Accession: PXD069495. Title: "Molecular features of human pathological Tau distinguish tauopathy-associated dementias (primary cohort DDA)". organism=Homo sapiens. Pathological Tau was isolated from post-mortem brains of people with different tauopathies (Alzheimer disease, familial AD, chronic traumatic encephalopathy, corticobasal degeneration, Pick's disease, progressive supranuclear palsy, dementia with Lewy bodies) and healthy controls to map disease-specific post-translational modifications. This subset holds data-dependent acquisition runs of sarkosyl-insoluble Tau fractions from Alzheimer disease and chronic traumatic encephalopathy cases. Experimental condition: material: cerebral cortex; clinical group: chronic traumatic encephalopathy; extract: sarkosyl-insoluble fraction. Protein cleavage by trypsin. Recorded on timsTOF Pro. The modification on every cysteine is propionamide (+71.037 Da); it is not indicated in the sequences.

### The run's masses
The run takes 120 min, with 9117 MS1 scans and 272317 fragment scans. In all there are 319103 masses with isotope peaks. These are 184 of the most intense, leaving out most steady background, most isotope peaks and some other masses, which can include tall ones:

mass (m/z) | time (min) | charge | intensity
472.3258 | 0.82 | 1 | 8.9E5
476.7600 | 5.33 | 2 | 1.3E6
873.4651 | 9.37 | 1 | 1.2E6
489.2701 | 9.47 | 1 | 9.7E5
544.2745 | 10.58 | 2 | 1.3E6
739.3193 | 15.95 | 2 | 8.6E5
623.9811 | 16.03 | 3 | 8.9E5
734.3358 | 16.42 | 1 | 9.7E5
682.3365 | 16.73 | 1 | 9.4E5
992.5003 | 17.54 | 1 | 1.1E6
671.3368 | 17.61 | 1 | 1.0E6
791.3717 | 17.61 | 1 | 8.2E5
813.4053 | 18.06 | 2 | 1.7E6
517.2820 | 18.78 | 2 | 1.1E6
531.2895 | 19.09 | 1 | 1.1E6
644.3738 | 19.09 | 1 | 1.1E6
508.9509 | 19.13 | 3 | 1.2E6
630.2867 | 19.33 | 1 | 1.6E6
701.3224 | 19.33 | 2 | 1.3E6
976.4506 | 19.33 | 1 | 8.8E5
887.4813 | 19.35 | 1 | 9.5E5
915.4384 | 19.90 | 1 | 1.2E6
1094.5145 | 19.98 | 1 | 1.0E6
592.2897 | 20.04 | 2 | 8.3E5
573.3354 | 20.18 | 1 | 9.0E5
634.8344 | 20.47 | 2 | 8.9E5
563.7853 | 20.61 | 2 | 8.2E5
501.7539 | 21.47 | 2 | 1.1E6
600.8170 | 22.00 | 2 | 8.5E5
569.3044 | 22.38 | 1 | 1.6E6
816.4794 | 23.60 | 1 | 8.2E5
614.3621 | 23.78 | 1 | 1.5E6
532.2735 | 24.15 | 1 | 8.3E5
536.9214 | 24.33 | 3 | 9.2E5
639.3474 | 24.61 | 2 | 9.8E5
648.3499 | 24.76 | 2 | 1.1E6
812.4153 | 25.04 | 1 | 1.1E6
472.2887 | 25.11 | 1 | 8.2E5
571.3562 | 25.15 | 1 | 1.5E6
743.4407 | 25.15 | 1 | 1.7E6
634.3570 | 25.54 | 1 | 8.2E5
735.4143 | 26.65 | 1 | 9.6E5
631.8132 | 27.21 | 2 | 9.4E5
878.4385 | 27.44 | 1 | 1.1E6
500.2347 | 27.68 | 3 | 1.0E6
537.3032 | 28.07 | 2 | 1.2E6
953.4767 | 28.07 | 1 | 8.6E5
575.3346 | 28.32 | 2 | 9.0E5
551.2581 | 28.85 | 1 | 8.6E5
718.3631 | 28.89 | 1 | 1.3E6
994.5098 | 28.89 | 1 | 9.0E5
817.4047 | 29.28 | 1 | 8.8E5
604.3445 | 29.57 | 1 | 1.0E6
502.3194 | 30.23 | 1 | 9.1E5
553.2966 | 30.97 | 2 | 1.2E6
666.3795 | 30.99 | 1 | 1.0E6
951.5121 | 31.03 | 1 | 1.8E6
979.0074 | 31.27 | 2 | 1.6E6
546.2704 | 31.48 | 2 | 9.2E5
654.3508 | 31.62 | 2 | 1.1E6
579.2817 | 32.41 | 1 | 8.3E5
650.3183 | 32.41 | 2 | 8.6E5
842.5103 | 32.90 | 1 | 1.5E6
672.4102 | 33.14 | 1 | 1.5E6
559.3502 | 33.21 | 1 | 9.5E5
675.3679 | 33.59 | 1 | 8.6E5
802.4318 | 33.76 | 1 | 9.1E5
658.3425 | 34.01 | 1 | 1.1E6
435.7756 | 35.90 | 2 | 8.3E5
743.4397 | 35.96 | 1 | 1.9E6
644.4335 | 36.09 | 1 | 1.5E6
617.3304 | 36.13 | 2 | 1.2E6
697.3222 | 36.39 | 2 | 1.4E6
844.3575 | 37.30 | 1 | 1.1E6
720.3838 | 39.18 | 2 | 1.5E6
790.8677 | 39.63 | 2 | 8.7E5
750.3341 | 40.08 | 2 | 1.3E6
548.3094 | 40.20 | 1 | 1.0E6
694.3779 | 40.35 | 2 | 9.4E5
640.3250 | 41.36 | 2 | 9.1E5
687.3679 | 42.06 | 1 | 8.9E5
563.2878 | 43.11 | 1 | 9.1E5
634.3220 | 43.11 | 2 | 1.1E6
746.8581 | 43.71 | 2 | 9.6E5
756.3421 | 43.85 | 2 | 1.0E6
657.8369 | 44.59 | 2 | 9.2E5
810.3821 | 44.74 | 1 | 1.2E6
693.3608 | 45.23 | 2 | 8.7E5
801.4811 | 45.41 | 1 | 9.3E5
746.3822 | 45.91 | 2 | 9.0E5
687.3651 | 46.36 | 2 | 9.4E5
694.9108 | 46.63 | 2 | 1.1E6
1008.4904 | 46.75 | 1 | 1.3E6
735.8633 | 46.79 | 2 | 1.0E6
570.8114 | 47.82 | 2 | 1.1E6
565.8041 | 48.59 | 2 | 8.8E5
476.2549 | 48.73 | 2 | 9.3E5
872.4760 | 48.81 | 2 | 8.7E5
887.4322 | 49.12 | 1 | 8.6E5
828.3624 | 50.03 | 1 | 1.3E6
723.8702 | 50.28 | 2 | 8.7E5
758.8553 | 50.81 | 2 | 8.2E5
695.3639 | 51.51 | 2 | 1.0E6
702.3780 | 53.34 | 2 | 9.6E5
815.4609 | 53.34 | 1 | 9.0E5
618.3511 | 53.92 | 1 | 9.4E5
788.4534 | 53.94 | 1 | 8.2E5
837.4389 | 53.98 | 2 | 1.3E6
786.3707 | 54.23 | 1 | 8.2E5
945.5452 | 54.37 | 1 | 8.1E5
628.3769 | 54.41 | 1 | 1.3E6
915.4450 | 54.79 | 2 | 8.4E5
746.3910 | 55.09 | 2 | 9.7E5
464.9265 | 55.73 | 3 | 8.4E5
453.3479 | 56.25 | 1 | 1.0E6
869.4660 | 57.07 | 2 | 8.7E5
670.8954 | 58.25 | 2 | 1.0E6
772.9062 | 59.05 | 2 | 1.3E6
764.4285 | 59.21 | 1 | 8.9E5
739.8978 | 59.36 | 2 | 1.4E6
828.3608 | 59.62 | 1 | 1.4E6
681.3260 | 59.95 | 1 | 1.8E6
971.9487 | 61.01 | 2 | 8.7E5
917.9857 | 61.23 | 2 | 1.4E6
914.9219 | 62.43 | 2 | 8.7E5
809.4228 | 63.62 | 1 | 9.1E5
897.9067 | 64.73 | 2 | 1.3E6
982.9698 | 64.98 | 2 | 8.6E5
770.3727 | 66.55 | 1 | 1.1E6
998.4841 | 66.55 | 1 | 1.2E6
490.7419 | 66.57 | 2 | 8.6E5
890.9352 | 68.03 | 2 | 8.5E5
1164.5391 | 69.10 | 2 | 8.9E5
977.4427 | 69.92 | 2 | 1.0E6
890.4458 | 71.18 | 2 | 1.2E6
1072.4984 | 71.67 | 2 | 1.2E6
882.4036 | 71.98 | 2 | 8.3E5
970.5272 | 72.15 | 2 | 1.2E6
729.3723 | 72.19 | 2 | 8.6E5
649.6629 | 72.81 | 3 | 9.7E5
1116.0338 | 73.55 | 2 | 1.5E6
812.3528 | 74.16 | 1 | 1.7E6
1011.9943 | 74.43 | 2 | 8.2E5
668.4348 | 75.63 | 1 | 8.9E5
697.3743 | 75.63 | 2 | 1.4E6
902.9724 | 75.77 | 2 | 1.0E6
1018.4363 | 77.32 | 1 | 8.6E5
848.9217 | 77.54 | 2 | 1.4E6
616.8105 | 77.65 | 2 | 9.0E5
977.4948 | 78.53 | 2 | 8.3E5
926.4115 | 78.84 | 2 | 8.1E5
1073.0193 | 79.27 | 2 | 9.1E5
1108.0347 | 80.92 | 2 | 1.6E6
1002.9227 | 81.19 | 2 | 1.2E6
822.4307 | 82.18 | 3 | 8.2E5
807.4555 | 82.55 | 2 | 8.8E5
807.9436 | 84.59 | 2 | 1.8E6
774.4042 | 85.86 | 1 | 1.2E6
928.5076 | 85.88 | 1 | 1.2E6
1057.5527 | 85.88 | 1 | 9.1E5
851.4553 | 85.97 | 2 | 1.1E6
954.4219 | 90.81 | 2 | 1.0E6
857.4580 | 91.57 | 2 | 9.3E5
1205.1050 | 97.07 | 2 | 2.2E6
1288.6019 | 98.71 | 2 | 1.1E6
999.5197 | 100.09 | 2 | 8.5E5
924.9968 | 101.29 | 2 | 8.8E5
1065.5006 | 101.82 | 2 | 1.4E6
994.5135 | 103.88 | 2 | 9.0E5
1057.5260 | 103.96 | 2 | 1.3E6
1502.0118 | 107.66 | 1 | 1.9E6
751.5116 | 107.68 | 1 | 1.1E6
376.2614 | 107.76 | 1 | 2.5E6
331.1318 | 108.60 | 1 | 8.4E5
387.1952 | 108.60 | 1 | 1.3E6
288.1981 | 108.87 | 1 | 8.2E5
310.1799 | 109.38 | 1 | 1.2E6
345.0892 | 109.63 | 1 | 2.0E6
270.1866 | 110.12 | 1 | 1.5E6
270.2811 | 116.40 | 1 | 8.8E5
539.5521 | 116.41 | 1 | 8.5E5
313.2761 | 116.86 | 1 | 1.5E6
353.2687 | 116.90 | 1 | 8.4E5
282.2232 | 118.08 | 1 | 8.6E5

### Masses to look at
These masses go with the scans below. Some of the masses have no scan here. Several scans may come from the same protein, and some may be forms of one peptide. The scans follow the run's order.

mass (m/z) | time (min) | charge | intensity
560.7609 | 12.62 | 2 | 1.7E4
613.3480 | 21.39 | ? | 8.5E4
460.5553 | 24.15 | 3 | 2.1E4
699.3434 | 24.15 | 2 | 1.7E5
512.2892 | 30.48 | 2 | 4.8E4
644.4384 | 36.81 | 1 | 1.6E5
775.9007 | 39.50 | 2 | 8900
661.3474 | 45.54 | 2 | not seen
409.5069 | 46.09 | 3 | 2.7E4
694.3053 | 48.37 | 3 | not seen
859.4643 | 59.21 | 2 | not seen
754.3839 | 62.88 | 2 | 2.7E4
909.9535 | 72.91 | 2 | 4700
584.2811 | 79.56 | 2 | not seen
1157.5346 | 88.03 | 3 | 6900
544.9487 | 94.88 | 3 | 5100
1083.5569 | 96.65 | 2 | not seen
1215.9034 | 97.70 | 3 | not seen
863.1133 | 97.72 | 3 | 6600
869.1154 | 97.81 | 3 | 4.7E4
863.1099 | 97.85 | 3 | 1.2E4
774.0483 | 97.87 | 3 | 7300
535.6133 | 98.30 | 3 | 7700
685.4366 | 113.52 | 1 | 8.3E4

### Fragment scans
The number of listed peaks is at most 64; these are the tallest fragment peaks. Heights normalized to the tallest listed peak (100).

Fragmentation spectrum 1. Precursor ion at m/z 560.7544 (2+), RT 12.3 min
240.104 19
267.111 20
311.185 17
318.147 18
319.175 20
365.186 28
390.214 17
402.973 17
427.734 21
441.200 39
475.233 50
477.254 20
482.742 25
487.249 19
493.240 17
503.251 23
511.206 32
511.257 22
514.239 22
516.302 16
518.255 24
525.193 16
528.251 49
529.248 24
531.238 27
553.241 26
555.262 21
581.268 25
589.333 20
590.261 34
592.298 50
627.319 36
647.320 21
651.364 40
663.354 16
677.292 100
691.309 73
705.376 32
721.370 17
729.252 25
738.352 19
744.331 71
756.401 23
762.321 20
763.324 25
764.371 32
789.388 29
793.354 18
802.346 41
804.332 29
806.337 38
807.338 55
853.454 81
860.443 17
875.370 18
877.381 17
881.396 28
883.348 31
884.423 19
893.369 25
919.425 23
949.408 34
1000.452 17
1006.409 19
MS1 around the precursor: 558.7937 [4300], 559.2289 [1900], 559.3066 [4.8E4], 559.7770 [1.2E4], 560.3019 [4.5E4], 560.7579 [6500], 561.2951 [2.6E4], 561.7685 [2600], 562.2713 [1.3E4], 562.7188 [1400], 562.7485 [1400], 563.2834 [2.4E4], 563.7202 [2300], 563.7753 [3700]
Proposed sequence: GGSLESDGCPK (highly likely, 90%)
Peaks accounted for: 475.233 y(4)+, 590.261 y(5)+ +D, 677.292 y(6)+ +S, 806.337 y(7)+ +E, 919.425 y(8)+ +L, 531.238 b(6)+

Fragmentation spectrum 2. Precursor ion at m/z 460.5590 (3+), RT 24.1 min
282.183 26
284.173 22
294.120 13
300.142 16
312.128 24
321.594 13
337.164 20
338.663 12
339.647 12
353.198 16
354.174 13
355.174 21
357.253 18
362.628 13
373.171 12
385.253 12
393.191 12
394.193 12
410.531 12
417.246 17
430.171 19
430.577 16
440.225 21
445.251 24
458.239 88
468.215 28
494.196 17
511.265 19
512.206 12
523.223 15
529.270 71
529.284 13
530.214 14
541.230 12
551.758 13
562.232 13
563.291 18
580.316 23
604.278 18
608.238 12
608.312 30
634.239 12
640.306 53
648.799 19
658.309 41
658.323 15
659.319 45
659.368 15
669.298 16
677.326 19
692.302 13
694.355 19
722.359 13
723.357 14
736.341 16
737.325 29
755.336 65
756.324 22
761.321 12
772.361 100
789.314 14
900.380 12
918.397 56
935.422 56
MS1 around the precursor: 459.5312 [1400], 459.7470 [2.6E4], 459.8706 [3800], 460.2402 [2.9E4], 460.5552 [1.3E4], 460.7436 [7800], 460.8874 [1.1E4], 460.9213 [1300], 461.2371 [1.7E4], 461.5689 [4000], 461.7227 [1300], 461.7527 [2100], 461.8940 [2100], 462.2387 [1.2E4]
Proposed sequence: IS[-18.0106]VYYNEASSHK (highly likely, 85%)
Peaks accounted for: 284.173 y(2)+ +HK, 458.239 y(4)+ +SS, 529.270 y(5)+ +A, 658.309 y(6)+ +E, 772.361 y(7)+ +N, 935.422 y(8)+ +Y, 468.215 y(8)++, 282.183 b(3)+ +IS[-18.0106]V, 445.251 b(4)+ +Y, 608.312 b(5)+ +Y, 722.359 b(6)+ +N, 353.198 y(3)-H2O+, 354.174 y(3)-NH3+, 440.225 y(4)-H2O+, 511.265 y(5)-H2O+, 640.306 y(6)-H2O+, 755.336 y(7)-NH3+, 918.397 y(8)-NH3+, 541.230 y(9)-NH3++, 580.316 a(5)+, 694.355 a(6)+

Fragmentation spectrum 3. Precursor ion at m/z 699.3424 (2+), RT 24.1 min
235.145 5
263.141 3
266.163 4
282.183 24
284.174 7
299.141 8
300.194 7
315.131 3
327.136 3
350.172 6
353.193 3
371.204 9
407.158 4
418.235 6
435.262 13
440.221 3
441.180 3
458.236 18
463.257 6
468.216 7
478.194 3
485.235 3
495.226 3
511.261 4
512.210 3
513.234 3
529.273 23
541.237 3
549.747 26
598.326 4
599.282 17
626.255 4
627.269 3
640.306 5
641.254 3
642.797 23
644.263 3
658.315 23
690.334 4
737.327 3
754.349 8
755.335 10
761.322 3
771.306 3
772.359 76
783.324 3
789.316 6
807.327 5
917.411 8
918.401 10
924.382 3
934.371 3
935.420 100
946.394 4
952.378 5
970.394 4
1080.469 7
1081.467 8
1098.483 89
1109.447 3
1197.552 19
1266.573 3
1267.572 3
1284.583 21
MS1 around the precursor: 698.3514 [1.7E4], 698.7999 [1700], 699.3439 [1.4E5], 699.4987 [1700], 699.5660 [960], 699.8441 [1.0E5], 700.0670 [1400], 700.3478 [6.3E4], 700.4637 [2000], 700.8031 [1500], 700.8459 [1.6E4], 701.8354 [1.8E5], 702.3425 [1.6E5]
Relative to scan 2, this peptide measures about 18.02 Da heavier. The peaks in common include scan 2's y(2)+, y(4)+, y(5)+, y(6)+, y(7)+, y(8)+ and y(8)++. Shifted by that mass: that scan's b(3)+ to 300.194, b(4)+ to 463.257.
Proposed sequence: ISVYYNEASSHK (almost certain, 99%)
Peaks accounted for: 284.174 y(2)+ +HK, 371.204 y(3)+ +S, 458.236 y(4)+ +S, 529.273 y(5)+ +A, 658.315 y(6)+ +E, 772.359 y(7)+ +N, 935.420 y(8)+ +Y, 468.216 y(8)++, 1098.483 y(9)+ +Y, 549.747 y(9)++, 1197.552 y(10)+ +V, 599.282 y(10)++, 1284.583 y(11)+ +S, 642.797 y(11)++, 300.194 b(3)+ +ISV, 463.257 b(4)+ +Y, 266.163 y(2)-H2O+, 353.193 y(3)-H2O+, 440.221 y(4)-H2O+, 511.261 y(5)-H2O+, 640.306 y(6)-H2O+, 754.349 y(7)-H2O+, 755.335 y(7)-NH3+, 917.411 y(8)-H2O+, 918.401 y(8)-NH3+, 1080.469 y(9)-H2O+, 1081.467 y(9)-NH3+, 541.237 y(9)-NH3++, 1266.573 y(11)-H2O+, 1267.572 y(11)-NH3+, 282.183 b(3)-H2O+, 435.262 a(4)+, 690.334 prec-H2O++, 235.145 int(VY-CO), 263.141 int(VY), 299.141 int(YY-CO), 315.131 int(NEA), 327.136 int(YY), 350.172 int(SVY), 407.158 int(YNE), 441.180 int(YYN), 478.194 int(YNEA), 513.234 int(SVYY)

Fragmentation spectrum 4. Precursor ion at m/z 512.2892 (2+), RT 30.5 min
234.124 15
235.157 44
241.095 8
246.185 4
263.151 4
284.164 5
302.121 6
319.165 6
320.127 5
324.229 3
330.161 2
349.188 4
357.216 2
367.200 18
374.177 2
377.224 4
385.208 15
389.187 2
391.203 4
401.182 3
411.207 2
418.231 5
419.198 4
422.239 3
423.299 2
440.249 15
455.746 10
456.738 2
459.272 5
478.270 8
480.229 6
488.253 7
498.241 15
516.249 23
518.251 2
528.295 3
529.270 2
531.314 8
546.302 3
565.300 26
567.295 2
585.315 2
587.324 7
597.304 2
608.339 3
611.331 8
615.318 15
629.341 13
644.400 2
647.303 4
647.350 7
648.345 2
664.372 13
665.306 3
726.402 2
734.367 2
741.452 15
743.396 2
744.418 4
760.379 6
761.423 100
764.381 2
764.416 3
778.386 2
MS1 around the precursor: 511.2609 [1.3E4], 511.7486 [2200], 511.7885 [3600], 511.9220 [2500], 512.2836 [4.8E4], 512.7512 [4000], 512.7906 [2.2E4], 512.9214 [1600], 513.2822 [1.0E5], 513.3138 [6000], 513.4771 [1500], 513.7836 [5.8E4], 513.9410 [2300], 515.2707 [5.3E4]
Proposed sequence: [+26.0157]-VHPVSTMVK (highly likely, 90%)
Peaks accounted for: 246.185 y(2)+ +VK, 377.224 y(3)+ +M, 478.270 y(4)+ +T, 565.300 y(5)+ +S, 664.372 y(6)+ +V, 761.423 y(7)+ +P, 263.151 b(2)+ +[+26.0157]-VH, 459.272 b(4)+ +PV, 546.302 b(5)+ +S, 647.350 b(6)+ +T, 778.386 b(7)+ +M, 528.295 b(5)-H2O+, 629.341 b(6)-H2O+, 760.379 b(7)-H2O+, 235.157 a(2)+, 320.127 int(STM), 385.208 int(PVST), 419.198 int(VSTM), 516.249 int(PVSTM), 615.318 int(PVSTMV)

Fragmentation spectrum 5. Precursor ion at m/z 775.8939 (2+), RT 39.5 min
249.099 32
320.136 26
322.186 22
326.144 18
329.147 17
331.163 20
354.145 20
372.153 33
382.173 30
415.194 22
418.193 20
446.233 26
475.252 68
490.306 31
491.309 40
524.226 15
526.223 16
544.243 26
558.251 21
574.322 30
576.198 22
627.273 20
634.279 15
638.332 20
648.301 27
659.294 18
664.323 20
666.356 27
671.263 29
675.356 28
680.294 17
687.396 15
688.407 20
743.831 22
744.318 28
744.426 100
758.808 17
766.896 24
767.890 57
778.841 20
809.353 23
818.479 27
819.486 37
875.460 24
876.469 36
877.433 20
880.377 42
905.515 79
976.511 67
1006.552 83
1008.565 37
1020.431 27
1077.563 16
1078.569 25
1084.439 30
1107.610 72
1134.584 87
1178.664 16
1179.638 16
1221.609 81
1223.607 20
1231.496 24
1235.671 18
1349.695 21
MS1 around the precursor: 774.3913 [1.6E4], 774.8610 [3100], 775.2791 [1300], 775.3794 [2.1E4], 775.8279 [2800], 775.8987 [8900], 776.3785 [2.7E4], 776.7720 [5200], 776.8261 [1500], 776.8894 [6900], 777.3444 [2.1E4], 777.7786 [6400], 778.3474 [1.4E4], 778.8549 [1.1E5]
Proposed sequence: AEGGGATTSTQVMVIK with an M+1 precursor (about even, 50%)
Peaks accounted for: 490.306 y(4)+, 818.479 y(7)+ +TQV, 905.515 y(8)+ +S, 1006.552 y(9)+ +T, 1107.610 y(10)+ +T, 1178.664 y(11)+ +A, 1235.671 y(12)+ +G, 1349.695 y(14)+ +GG, 675.356 y(14)++, 372.153 b(5)+, 544.243 b(7)+ +AT, 638.332 y(13)-NH3++, 666.356 y(14)-H2O++, 354.145 b(5)-H2O+, 526.223 b(7)-H2O+, 627.273 b(8)-H2O+, 766.896 prec-NH3++, 331.163 int(GATT), 418.193 int(TSTQ), 819.486 y(7)+ iso1

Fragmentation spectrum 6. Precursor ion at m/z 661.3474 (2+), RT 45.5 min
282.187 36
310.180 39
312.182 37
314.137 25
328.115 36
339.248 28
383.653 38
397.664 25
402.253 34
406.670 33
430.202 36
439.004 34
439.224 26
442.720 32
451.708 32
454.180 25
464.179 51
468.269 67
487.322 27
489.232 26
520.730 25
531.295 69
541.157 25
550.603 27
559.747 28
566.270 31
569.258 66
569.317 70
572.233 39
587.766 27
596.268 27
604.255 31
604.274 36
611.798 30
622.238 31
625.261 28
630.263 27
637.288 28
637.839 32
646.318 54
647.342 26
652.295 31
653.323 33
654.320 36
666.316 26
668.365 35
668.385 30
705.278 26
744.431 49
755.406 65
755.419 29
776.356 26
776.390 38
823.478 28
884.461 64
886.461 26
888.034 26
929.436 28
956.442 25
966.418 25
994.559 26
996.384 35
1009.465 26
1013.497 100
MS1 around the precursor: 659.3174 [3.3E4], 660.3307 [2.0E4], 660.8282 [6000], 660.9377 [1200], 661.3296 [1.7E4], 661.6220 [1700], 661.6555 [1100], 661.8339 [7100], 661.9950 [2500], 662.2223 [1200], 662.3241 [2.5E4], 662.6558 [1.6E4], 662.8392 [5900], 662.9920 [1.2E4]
Proposed sequence: unassigned

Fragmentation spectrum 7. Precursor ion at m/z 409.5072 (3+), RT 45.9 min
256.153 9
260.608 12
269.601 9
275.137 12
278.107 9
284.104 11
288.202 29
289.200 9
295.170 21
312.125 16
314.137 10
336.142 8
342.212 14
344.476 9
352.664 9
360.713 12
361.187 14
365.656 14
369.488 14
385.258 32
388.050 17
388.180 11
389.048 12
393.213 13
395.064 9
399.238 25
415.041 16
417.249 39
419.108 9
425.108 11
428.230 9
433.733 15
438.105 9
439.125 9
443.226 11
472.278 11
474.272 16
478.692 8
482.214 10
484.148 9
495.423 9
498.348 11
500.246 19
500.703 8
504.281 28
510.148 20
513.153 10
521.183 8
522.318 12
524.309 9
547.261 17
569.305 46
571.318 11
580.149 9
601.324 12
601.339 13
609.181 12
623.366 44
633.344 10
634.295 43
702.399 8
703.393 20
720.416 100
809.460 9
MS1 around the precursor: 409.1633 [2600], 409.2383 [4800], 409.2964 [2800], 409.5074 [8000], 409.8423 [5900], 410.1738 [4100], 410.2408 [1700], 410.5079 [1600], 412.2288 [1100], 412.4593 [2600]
Proposed sequence: no reliable match

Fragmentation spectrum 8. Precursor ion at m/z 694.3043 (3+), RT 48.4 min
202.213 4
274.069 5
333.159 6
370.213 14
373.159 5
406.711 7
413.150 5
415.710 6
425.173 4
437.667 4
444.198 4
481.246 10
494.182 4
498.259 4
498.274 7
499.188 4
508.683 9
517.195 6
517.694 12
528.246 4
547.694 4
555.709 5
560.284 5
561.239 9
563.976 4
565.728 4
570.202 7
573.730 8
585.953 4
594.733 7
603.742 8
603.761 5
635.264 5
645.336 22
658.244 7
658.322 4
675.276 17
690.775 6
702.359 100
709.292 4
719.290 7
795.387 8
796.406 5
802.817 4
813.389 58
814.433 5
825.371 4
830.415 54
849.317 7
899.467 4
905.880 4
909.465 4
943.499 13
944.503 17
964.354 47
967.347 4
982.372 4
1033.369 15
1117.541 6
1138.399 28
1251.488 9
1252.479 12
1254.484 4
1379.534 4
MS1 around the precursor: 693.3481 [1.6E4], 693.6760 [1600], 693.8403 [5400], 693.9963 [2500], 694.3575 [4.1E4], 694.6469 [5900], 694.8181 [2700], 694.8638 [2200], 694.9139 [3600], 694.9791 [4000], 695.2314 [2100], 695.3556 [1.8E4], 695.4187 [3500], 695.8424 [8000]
Proposed sequence: KECENCDCLQGFQLTH (almost certain, 99%)
Peaks accounted for: 370.213 y(3)+ +LTH, 498.274 y(4)+ +Q, 645.336 y(5)+ +F, 702.359 y(6)+ +G, 830.415 y(7)+ +Q, 415.710 y(7)++, 943.499 y(8)+ +L, 1117.541 y(9)+ +C, 825.371 y(13)++, 561.239 b(4)+, 675.276 b(5)+ +N, 849.317 b(6)+ +C, 425.173 b(6)++, 964.354 b(7)+ +D, 1138.399 b(8)+ +C, 1251.488 b(9)+ +L, 1379.534 b(10)+ +Q, 481.246 y(4)-NH3+, 813.389 y(7)-NH3+, 406.711 y(7)-H2O++, 658.244 b(5)-NH3+, 333.159 int(QGF)

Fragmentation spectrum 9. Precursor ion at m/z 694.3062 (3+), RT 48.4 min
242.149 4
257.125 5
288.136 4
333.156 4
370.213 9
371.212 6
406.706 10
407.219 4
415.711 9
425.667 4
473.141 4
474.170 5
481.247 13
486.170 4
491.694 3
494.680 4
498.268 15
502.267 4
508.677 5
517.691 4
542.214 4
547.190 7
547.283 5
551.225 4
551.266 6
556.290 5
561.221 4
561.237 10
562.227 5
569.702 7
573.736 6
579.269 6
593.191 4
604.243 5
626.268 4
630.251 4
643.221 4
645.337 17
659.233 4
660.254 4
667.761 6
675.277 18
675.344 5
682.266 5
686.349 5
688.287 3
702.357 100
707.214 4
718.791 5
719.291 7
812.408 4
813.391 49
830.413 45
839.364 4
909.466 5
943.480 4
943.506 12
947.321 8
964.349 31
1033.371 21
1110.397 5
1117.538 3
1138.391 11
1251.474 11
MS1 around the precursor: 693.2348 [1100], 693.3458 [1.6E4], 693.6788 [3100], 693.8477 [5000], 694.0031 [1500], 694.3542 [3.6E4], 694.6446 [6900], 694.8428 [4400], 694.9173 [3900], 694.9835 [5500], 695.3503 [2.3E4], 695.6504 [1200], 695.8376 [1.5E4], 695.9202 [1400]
The same precursor as scan 8 and at about the same time. Shared peaks include scan 8's y(3)+, y(4)+, y(5)+, y(6)+, y(7)+, y(7)++, y(8)+ and y(9)+.
Proposed sequence: KECENCDCLQGFQLTH (almost certain, 99%)
Peaks accounted for: 257.125 y(2)+ +TH, 370.213 y(3)+ +L, 498.268 y(4)+ +Q, 645.337 y(5)+ +F, 702.357 y(6)+ +G, 830.413 y(7)+ +Q, 415.711 y(7)++, 943.506 y(8)+ +L, 1117.538 y(9)+ +C, 561.237 b(4)+, 675.277 b(5)+ +N, 964.349 b(7)+ +CD, 1138.391 b(8)+ +C, 569.702 b(8)++, 1251.474 b(9)+ +L, 718.791 b(11)++ +QG, 481.247 y(4)-NH3+, 812.408 y(7)-H2O+, 813.391 y(7)-NH3+, 406.706 y(7)-H2O++, 947.321 b(7)-NH3+, 474.170 b(7)-NH3++, 1110.397 a(8)+, 688.287 prec-H2O+++, 242.149 int(LQ), 288.136 int(CL), 333.156 int(QGF), 719.291 b(11)++ iso1

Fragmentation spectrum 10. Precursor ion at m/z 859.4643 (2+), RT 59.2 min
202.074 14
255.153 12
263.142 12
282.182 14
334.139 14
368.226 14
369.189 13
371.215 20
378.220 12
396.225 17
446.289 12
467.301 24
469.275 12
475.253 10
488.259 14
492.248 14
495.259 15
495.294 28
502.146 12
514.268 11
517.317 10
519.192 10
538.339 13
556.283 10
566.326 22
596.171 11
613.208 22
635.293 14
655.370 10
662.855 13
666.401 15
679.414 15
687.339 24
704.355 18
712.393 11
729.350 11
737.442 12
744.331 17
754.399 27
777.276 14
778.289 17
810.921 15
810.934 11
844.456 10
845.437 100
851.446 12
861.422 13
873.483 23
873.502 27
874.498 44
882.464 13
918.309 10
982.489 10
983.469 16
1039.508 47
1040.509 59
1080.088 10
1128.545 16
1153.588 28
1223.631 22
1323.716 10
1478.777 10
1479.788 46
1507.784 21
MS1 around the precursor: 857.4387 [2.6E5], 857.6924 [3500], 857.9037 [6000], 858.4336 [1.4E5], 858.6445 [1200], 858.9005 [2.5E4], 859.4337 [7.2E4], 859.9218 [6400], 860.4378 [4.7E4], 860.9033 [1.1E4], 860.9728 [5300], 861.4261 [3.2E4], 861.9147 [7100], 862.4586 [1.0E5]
Proposed sequence: PLGGAVALGHPLGCTGAR (almost certain, 99%)
Peaks accounted for: 635.293 y(6)+, 845.437 y(8)+ +PL, 982.489 y(9)+ +H, 1039.508 y(10)+ +G, 1223.631 y(12)+ +AL, 1507.784 y(16)+, 754.399 y(16)++, 810.934 y(17)++ +L, 396.225 b(5)+, 495.294 b(6)+ +V, 566.326 b(7)+ +A, 679.414 b(8)+ +L, 873.502 b(10)+ +GH, 467.301 a(6)+, 1040.509 y(10)+ iso1

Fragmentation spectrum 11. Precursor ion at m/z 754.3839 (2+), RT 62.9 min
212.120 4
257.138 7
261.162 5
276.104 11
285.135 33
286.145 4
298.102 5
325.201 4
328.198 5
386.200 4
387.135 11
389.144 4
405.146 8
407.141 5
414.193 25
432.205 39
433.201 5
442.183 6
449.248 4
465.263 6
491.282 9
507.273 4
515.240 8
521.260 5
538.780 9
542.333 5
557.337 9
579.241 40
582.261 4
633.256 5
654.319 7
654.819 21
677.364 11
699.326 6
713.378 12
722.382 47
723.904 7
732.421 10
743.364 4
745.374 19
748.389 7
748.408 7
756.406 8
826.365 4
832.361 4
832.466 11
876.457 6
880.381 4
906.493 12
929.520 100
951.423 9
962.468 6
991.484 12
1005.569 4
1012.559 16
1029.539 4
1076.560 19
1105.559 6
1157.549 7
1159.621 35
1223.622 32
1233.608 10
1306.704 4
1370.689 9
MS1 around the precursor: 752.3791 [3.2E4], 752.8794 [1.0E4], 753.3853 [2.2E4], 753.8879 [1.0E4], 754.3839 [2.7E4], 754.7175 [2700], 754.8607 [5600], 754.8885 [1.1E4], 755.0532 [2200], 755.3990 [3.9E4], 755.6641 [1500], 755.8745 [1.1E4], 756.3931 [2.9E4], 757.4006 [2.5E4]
Proposed sequence: HFFM[+15.9949]PGFAPLTAR (almost certain, 99%)
Peaks accounted for: 557.337 y(5)+, 832.466 y(8)+ +GFA, 929.520 y(9)+ +P, 465.263 y(9)++, 1076.560 y(10)+ +M[+15.9949], 538.780 y(10)++, 1223.622 y(11)+ +F, 1370.689 y(12)+ +F, 285.135 b(2)+ +HF, 432.205 b(3)+ +F, 579.241 b(4)+ +M[+15.9949], 880.381 b(7)+ +PGF, 951.423 b(8)+ +A, 1012.559 y(10)-CH4SO+, 1159.621 y(11)-CH4SO+, 414.193 b(3)-H2O+, 515.240 b(4)-CH4SO+, 257.138 a(2)+, 722.382 prec-CH4SO++, 745.374 prec-H2O++, 442.183 int(FFM[+15.9949])

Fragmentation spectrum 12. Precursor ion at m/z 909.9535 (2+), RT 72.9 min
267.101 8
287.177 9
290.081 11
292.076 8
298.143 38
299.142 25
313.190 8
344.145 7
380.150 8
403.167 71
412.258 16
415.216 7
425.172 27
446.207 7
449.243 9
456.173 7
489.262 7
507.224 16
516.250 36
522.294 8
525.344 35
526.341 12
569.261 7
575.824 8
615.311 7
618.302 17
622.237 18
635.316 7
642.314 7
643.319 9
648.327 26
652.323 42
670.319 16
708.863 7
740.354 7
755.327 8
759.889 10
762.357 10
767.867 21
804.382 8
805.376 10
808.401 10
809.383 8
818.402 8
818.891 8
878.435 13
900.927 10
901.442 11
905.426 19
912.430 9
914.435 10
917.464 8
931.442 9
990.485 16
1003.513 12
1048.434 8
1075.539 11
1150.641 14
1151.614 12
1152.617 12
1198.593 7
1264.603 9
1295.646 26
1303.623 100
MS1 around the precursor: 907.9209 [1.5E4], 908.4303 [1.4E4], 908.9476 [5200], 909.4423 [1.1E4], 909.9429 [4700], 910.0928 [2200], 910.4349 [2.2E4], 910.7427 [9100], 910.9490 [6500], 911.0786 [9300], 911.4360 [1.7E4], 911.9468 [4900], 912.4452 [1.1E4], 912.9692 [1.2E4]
Proposed sequence: DCLIPMGITSENVAER (highly likely, 90%)
Peaks accounted for: 804.382 y(7)+, 905.426 y(8)+ +T, 1075.539 y(10)+ +GI, 1303.623 y(12)+ +PM, 652.323 y(12)++, 708.863 y(13)++ +I, 290.081 b(2)+ +DC, 403.167 b(3)+ +L, 516.250 b(4)+ +I, 914.435 b(8)+, 643.319 y(12)-H2O++, 900.927 prec-H2O++, 901.442 prec-NH3++

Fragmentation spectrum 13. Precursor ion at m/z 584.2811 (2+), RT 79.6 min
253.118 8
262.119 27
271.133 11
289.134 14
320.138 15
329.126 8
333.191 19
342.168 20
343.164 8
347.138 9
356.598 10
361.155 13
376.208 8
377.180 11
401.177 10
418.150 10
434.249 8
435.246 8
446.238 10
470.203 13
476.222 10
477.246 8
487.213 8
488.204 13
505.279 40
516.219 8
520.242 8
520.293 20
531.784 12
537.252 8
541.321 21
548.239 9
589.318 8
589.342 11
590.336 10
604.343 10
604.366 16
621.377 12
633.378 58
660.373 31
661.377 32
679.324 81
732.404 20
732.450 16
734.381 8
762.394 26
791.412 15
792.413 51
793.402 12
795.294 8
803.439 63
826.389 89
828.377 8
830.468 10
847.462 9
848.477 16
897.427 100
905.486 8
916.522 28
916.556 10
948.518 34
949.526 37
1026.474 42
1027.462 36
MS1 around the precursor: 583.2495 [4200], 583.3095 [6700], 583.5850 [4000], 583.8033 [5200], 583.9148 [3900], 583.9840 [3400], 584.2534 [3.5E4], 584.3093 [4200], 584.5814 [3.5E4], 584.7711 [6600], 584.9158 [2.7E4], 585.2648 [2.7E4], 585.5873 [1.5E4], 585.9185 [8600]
Proposed sequence: [+42.0106]-VEAFCATWK (almost certain, 99%)
Peaks accounted for: 333.191 y(2)+ +WK, 505.279 y(4)+ +AT, 679.324 y(5)+ +C, 826.389 y(6)+ +F, 897.427 y(7)+ +A, 1026.474 y(8)+ +E, 271.133 b(2)+ +[+42.0106]-VE, 342.168 b(3)+ +A, 253.118 b(2)-H2O+, 329.126 int(CAT-H2O), 347.138 int(CAT)

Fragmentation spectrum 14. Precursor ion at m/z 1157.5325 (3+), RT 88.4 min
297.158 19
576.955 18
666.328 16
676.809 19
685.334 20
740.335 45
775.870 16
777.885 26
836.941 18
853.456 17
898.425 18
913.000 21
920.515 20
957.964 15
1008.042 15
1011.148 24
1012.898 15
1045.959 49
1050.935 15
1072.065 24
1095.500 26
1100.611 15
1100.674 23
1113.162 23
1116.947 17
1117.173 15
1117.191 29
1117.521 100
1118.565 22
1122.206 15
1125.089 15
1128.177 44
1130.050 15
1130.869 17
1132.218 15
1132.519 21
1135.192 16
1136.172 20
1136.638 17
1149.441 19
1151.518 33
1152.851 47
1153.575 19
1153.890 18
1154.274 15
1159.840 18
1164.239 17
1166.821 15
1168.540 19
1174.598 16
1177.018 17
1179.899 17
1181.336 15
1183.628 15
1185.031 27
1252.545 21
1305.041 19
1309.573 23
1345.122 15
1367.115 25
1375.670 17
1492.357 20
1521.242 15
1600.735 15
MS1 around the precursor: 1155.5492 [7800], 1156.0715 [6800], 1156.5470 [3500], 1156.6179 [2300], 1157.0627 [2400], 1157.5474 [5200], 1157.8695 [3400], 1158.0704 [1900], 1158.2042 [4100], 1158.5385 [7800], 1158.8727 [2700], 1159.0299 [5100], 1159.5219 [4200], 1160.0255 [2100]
Proposed sequence: no confident match

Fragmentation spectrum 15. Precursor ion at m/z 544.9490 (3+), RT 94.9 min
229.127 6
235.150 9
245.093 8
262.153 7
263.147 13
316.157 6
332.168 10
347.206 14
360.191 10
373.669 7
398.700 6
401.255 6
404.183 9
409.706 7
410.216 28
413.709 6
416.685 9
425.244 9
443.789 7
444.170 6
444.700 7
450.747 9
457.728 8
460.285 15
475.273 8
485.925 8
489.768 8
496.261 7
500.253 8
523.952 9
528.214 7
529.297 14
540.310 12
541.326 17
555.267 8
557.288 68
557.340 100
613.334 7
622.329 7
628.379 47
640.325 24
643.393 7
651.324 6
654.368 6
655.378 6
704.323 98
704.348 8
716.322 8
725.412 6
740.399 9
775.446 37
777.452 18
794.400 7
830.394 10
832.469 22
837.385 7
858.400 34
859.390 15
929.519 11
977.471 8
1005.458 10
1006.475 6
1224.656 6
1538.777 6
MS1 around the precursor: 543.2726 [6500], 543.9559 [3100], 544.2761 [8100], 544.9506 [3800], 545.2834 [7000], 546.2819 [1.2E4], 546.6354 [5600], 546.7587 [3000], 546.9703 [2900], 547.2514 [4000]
Relative to scan 11, this peptide measures about 125.07 Da heavier. Recurring here: that scan's y(5)+, y(8)+ and y(9)+. Moved by the same mass: scan 11's b(4)+ to 704.323 (b(5)+ here), b(7)+ to 1005.458 (b(8)+ here).
Proposed sequence: [+27.9949]-LHFFMPGFAPLTAR (more likely than not, 75%)
Peaks accounted for: 347.206 y(3)+ +TAR, 460.285 y(4)+ +L, 557.340 y(5)+ +P, 628.379 y(6)+ +A, 775.446 y(7)+ +F, 832.469 y(8)+ +G, 929.519 y(9)+ +P, 704.323 b(5)+, 858.400 b(7)+ +PG, 1005.458 b(8)+ +F, 229.127 y(2)-NH3+, 540.310 y(5)-NH3+, 555.267 b(4)-H2O+, 977.471 a(8)+

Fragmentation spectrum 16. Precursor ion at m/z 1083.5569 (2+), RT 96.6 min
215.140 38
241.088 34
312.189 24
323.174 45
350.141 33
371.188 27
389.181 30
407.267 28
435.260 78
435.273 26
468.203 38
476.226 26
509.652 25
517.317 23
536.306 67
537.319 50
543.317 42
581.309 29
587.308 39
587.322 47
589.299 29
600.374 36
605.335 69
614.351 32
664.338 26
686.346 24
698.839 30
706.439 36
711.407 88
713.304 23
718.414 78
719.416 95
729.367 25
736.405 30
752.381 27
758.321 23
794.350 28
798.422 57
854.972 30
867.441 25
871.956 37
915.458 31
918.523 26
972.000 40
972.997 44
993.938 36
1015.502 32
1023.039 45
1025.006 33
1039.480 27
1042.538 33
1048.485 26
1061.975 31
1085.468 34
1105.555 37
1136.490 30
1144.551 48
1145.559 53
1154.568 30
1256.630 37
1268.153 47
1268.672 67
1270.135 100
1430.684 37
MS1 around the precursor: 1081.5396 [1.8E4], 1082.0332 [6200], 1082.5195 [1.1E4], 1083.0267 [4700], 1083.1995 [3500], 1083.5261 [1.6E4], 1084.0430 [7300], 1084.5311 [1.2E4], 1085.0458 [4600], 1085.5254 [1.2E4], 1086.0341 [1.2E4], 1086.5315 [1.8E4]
Proposed sequence: [-17.0265]-QLPLTSICLETDSPALGPEK (highly likely, 90%)
Peaks accounted for: 543.317 y(5)+, 614.351 y(6)+ +A, 711.407 y(7)+ +P, 798.422 y(8)+ +S, 1256.630 y(12)+, 1430.684 y(13)+ +C, 435.260 b(4)+, 536.306 b(5)+ +T, 605.335 b(6)-H2O+, 718.414 b(7)-H2O+, 407.267 a(4)+, 312.189 int(PLT)

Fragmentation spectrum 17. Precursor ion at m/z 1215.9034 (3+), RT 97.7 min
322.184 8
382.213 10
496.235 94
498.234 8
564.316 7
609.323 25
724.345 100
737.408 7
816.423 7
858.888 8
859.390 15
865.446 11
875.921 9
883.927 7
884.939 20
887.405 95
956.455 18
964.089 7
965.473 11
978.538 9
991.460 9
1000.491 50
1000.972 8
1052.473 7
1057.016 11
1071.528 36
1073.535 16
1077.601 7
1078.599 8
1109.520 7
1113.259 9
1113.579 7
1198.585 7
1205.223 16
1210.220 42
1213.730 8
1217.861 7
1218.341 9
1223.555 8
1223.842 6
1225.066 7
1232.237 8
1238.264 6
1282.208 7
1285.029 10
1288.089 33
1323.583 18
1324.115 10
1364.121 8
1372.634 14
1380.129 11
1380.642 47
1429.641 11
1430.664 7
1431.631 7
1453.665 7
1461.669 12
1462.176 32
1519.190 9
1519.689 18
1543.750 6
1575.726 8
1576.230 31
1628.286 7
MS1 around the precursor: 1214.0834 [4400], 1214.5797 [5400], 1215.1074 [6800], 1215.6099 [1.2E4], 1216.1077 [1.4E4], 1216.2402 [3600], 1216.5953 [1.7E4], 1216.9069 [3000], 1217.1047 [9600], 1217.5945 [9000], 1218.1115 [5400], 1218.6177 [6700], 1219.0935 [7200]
Proposed sequence: NATLSIHQLVENTDETYCIDNEALYDICFR (almost certain, 99%)
Peaks accounted for: 322.184 y(2)+ +FR, 496.235 y(3)+ +C, 609.323 y(4)+ +I, 724.345 y(5)+ +D, 887.405 y(6)+ +Y, 1000.491 y(7)+ +L, 1071.528 y(8)+ +A, 1429.641 y(11)+ +DNE, 858.888 y(13)++ +CI, 1285.029 y(20)++, 737.408 b(7)+, 865.446 b(8)+ +Q, 978.538 b(9)+ +L, 1077.601 b(10)+ +V, 883.927 b(16)++, 965.473 b(17)++ +Y, 1052.473 b(18)++ +C, 1223.555 b(21)++ +IDN, 1288.089 b(22)++ +E, 1323.583 b(23)++ +A, 1380.129 b(24)++ +L, 1461.669 b(25)++ +Y, 1519.190 b(26)++ +D, 1575.726 b(27)++ +I, 382.213 b(4)-H2O+, 956.455 b(17)-H2O++, 1210.220 prec-NH3+++, 859.390 y(13)++ iso1, 1078.599 b(10)+ iso1, 1462.176 b(25)++ iso1, 1519.689 b(26)++ iso1, 1576.230 b(27)++ iso1

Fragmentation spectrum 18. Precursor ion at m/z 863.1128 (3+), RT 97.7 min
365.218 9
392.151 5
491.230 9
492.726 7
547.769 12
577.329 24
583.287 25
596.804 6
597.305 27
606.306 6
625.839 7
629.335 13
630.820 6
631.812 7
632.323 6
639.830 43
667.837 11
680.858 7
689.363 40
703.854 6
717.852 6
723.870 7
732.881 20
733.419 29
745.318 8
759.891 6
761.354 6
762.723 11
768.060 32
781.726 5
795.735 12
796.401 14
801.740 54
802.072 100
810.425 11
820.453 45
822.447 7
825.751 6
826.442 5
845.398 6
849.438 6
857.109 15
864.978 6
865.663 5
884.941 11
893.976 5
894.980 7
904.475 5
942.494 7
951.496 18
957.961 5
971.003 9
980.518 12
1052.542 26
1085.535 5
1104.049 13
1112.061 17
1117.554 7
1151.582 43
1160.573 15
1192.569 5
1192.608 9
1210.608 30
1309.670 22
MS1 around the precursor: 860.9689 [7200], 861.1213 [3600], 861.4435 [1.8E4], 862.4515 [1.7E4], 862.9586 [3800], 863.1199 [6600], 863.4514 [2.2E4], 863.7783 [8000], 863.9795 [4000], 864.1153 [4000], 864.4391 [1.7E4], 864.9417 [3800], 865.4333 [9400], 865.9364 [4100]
Proposed sequence: LATPTYGD[-18.0106]LNHLVSATMSGVTTSLR (more likely than not, 80%); or LAT[-18.0106]PTYGDLNHLVSATMSGVTTSLR (less likely, 5%)
Peaks accounted for, taking the likeliest candidate: 577.329 y(5)+, 733.419 y(7)+ +GV, 820.453 y(8)+ +S, 951.496 y(9)+ +M, 1052.542 y(10)+ +T, 1210.608 y(12)+ +SA, 1309.670 y(13)+ +V, 893.976 y(17)++, 942.494 y(18)++ +D[-18.0106], 971.003 y(19)++ +G, 1151.582 y(22)++ +PTY, 768.060 y(22)+++, 801.740 y(23)+++ +T, 583.287 b(11)++, 639.830 b(12)++ +L, 689.363 b(13)++ +V, 732.881 b(14)++ +S, 1192.608 y(12)-H2O+, 596.804 y(12)-H2O++, 597.305 y(12)-NH3++, 365.218 b(4)-H2O+, 629.335 b(6)-H2O+, 630.820 b(12)-H2O++, 680.858 b(13)-NH3++, 723.870 b(14)-H2O++, 759.891 b(15)-NH3++, 857.109 prec-H2O+++, 802.072 y(23)+++ iso1

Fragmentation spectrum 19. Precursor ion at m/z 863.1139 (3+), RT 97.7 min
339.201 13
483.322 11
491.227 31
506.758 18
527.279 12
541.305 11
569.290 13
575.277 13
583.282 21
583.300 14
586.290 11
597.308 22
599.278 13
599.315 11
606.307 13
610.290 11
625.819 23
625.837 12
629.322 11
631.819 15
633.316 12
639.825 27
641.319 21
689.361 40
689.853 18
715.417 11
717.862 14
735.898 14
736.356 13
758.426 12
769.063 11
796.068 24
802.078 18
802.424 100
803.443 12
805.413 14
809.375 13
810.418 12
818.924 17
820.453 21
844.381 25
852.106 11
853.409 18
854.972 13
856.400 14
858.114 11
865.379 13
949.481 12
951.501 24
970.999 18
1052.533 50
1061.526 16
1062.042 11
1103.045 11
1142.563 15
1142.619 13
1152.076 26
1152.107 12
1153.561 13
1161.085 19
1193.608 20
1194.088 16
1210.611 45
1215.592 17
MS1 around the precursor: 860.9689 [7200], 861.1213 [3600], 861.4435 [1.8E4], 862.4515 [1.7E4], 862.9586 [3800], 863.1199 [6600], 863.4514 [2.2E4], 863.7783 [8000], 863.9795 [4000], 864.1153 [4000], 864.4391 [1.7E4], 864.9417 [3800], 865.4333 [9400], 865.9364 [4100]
Proposed sequence: LATPT[-18.0106]YGDLNHLVSATMSGVTTSLR (less likely, 15%); or LATPTYGD[-18.0106]LNHLVSATMSGVTTSLR (less likely, 15%)
Peaks accounted for, taking the likeliest candidate: 820.453 y(8)+, 951.501 y(9)+ +M, 1052.533 y(10)+ +T, 1210.611 y(12)+ +SA, 1061.526 y(20)++, 1103.045 y(21)++ +T[-18.0106], 629.322 b(6)+, 583.282 b(11)++, 639.825 b(12)++ +L, 689.361 b(13)++ +V, 818.924 b(16)++ +SAT, 715.417 y(7)-H2O+, 970.999 y(19)-H2O++, 1142.563 y(22)-H2O++, 1193.608 y(23)-NH3++, 810.418 b(16)-NH3++

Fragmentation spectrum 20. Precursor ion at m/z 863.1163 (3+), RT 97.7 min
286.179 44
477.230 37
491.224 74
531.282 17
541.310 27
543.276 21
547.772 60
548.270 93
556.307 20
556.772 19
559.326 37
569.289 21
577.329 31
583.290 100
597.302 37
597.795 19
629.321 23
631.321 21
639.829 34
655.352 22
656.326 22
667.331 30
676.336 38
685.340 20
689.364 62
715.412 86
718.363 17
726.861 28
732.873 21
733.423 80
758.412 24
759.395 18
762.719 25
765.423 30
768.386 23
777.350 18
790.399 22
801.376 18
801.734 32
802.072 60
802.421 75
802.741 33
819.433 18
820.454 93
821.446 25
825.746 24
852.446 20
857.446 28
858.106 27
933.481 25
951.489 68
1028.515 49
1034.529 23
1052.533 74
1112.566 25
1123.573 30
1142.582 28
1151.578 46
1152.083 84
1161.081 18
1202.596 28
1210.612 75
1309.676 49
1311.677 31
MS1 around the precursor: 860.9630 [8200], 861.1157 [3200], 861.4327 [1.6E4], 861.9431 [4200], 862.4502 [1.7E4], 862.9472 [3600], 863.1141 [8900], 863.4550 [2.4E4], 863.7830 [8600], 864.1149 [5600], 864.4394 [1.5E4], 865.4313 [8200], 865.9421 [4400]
Proposed sequence: LATPT[-18.0106]YGDLNHLVSATMSGVTTSLR (about even, 45%); or LATPTYGD[-18.0106]LNHLVSATMSGVTTSLR (about even, 40%)
Peaks accounted for, taking the likeliest candidate: 577.329 y(5)+, 733.423 y(7)+ +GV, 820.454 y(8)+ +S, 951.489 y(9)+ +M, 1052.533 y(10)+ +T, 1123.573 y(11)+ +A, 1210.612 y(12)+ +S, 1309.676 y(13)+ +V, 655.352 y(13)++, 1151.578 y(22)++, 801.734 y(23)+++ +T, 286.179 b(3)+ +LAT, 629.321 b(6)+ +PT[-18.0106]Y, 801.376 b(8)+ +GD, 1028.515 b(10)+ +LN, 583.290 b(11)++ +H, 639.829 b(12)++ +L, 689.364 b(13)++ +V, 732.873 b(14)++ +S, 768.386 b(15)++ +A, 559.326 y(5)-H2O+, 715.412 y(7)-H2O+, 933.481 y(9)-H2O+, 1034.529 y(10)-H2O+, 597.302 y(12)-NH3++, 1142.582 y(22)-H2O++, 631.321 b(12)-NH3++, 759.395 b(15)-H2O++, 857.446 prec-NH3+++, 802.072 y(23)+++ iso1, 1152.083 y(22)++ iso1

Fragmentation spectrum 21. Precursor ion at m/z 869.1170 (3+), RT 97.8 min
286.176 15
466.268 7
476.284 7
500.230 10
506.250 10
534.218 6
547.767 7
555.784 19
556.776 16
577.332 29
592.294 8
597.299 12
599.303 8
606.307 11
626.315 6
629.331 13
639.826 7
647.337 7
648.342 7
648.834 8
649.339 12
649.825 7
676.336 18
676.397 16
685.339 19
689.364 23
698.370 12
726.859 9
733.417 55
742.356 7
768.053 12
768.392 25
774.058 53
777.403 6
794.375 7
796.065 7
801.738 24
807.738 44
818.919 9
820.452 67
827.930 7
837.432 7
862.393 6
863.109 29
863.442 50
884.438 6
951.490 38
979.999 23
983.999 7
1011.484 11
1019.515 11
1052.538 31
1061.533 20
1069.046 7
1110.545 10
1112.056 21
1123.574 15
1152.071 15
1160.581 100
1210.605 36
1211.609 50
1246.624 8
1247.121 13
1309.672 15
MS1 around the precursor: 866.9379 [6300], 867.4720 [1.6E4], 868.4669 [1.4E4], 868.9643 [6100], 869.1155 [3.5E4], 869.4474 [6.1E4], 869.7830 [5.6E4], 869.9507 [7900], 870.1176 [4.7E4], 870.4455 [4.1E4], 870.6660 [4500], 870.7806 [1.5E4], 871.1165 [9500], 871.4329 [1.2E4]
Proposed sequence: LATPTYGDLNHLVSATMSGVTTSLR (almost certain, 99%)
Peaks accounted for: 476.284 y(4)+, 577.332 y(5)+ +T, 676.397 y(6)+ +V, 733.417 y(7)+ +G, 820.452 y(8)+ +S, 951.490 y(9)+ +M, 1052.538 y(10)+ +T, 1123.574 y(11)+ +A, 1210.605 y(12)+ +S, 1309.672 y(13)+ +V, 837.432 y(16)++ +NHL, 979.999 y(19)++ +GDL, 1061.533 y(20)++ +Y, 1112.056 y(21)++ +T, 1160.581 y(22)++ +P, 774.058 y(22)+++, 807.738 y(23)+++ +T, 1246.624 y(24)++ +A, 286.176 b(3)+ +LAT, 647.337 b(6)+ +PTY, 592.294 b(11)++, 648.834 b(12)++ +L, 698.370 b(13)++ +V, 777.403 b(15)++ +SA, 827.930 b(16)++ +T, 597.299 y(12)-NH3++, 1152.071 y(22)-NH3++, 466.268 b(5)-H2O+, 629.331 b(6)-H2O+, 639.826 b(12)-H2O++, 689.364 b(13)-H2O++, 768.392 b(15)-H2O++, 818.919 b(16)-H2O++, 884.438 b(17)-H2O++, 863.109 prec-H2O+++, 863.442 prec-NH3+++, 534.218 int(PTYGD), 649.339 b(12)++ iso1, 1211.609 y(12)+ iso1, 1247.121 y(24)++ iso1

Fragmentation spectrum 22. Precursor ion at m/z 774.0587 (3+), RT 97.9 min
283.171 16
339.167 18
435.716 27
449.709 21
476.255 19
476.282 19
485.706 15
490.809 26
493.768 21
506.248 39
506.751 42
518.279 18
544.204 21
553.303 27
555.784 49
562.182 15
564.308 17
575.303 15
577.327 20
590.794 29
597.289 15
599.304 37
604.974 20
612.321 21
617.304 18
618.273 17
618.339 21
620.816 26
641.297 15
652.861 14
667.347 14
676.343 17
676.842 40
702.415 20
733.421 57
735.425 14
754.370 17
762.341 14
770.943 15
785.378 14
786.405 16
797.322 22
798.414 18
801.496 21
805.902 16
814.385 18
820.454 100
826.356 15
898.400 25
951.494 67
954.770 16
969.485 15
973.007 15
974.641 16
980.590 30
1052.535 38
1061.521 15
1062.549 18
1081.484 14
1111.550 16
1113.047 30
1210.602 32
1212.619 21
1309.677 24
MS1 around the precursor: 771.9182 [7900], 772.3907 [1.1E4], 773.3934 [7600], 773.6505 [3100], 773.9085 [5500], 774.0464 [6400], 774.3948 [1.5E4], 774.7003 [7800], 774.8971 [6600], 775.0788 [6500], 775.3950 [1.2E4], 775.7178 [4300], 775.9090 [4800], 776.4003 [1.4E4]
Relative to scan 21, the neutral mass is about 285.17 Da lighter. Shared peaks include that scan's y(5)+, y(7)+, y(8)+, y(9)+, y(10)+, y(12)+, y(13)+ and y(20)++. Moved by the same mass, divided by the ion's charge: scan 21's b(11)++ to 449.709 (b(8)++ here), b(12)++ to 506.248 (b(9)++ here), b(13)++ to 555.784 (b(10)++ here).
Proposed sequence: PTYGDLNHLVSATMSGVTTSLR (almost certain, 99%)
Peaks accounted for: 476.282 y(4)+, 577.327 y(5)+ +T, 733.421 y(7)+ +GV, 820.454 y(8)+ +S, 951.494 y(9)+ +M, 476.255 y(9)++, 1052.535 y(10)+ +T, 1210.602 y(12)+ +SA, 1309.677 y(13)+ +V, 1061.521 y(20)++, 898.400 b(8)+, 449.709 b(8)++, 506.248 b(9)++ +L, 555.784 b(10)++ +V, 599.304 b(11)++ +S, 597.289 y(12)-NH3++, 590.794 b(11)-NH3++, 676.343 b(13)-H2O++, 785.378 b(15)-H2O++, 814.385 b(16)-NH3++, 506.751 b(9)++ iso1

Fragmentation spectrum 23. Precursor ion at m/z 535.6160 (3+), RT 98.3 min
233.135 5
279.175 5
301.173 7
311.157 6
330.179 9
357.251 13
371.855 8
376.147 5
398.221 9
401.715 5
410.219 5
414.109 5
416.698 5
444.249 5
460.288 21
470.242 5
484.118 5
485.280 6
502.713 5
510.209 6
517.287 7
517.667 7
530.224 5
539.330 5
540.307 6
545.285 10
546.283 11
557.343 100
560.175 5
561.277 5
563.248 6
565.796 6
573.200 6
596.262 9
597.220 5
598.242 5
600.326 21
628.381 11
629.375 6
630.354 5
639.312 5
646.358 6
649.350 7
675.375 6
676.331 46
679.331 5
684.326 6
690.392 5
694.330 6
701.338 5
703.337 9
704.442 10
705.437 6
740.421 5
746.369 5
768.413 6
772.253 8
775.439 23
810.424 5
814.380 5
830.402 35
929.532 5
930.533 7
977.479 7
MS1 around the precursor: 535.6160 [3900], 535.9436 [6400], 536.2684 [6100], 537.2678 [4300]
Proposed sequence: LHFFMPGFAPLTAR (almost certain, 99%)
Peaks accounted for: 460.288 y(4)+, 557.343 y(5)+ +P, 279.175 y(5)++, 628.381 y(6)+ +A, 775.439 y(7)+ +F, 929.532 y(9)+ +PG, 746.369 y(13)++, 398.221 b(3)+ +LHF, 545.285 b(4)+ +F, 676.331 b(5)+ +M, 830.402 b(7)+ +PG, 977.479 b(8)+ +F, 330.179 y(3)-NH3+, 539.330 y(5)-H2O+, 540.307 y(5)-NH3+, 470.242 int(PGFAP), 563.248 int(HFFM)

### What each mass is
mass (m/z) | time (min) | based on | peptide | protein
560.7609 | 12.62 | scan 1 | GGSLESDGCPK | MECP2
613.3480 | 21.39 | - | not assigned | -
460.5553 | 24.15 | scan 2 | IS[-18.0106]VYYNEASSHK | TUBB3
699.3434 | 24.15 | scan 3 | ISVYYNEASSHK | TUBB3
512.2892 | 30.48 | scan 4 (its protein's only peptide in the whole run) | [+26.0157]-VHPVSTMVK | LDHC (rests on one peptide)
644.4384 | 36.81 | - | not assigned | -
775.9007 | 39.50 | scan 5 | AEGGGATTSTQVMVIK with an M+1 precursor (only a guess) | MECP2, if the peptide is right
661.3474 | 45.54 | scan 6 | not assigned | -
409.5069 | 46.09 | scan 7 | not assigned | -
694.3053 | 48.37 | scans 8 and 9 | KECENCDCLQGFQLTH | TUBB3
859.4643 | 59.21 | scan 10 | PLGGAVALGHPLGCTGAR | ACAA1
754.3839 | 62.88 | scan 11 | HFFM[+15.9949]PGFAPLTAR | TUBB3
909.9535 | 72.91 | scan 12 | DCLIPMGITSENVAER | ACAA1
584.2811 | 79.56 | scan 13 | [+42.0106]-VEAFCATWK | FABP7
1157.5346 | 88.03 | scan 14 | not assigned | -
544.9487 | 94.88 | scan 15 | [+27.9949]-LHFFMPGFAPLTAR (uncertain) | TUBB3, if the peptide is right
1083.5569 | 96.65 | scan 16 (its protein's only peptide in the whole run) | [-17.0265]-QLPLTSICLETDSPALGPEK | TATDN3 (rests on one peptide)
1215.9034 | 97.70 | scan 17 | NATLSIHQLVENTDETYCIDNEALYDICFR | TUBB3
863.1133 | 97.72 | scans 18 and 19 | LATPTYGD[-18.0106]LNHLVSATMSGVTTSLR (site uncertain) | TUBB3
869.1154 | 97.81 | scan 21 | LATPTYGDLNHLVSATMSGVTTSLR | TUBB3
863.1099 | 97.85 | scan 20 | LATPT[-18.0106]YGDLNHLVSATMSGVTTSLR (site uncertain) | TUBB3
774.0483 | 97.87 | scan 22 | PTYGDLNHLVSATMSGVTTSLR | TUBB3 (or a close relative)
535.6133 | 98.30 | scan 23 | LHFFMPGFAPLTAR | TUBB3
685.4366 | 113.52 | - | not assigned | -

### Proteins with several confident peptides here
- Scans 2, 3, 8, 9, 11, 17, 18, 20, 21, 22 and 23: 7 peptides of Tubulin beta-3 chain (TUBB3, Q13509). These scans cover residues 47-58, 122-137, 184-213, 217-241 and 263-276 of its 450 residues. 1 of the peptides could also come from a close relative. Scans 15 and 19 may belong here too.
- Scans 10 and 12: 2 peptides of 3-ketoacyl-CoA thiolase, peroxisomal (ACAA1, P09110). These scans cover residues 176-191 and 368-385 of its 424 residues.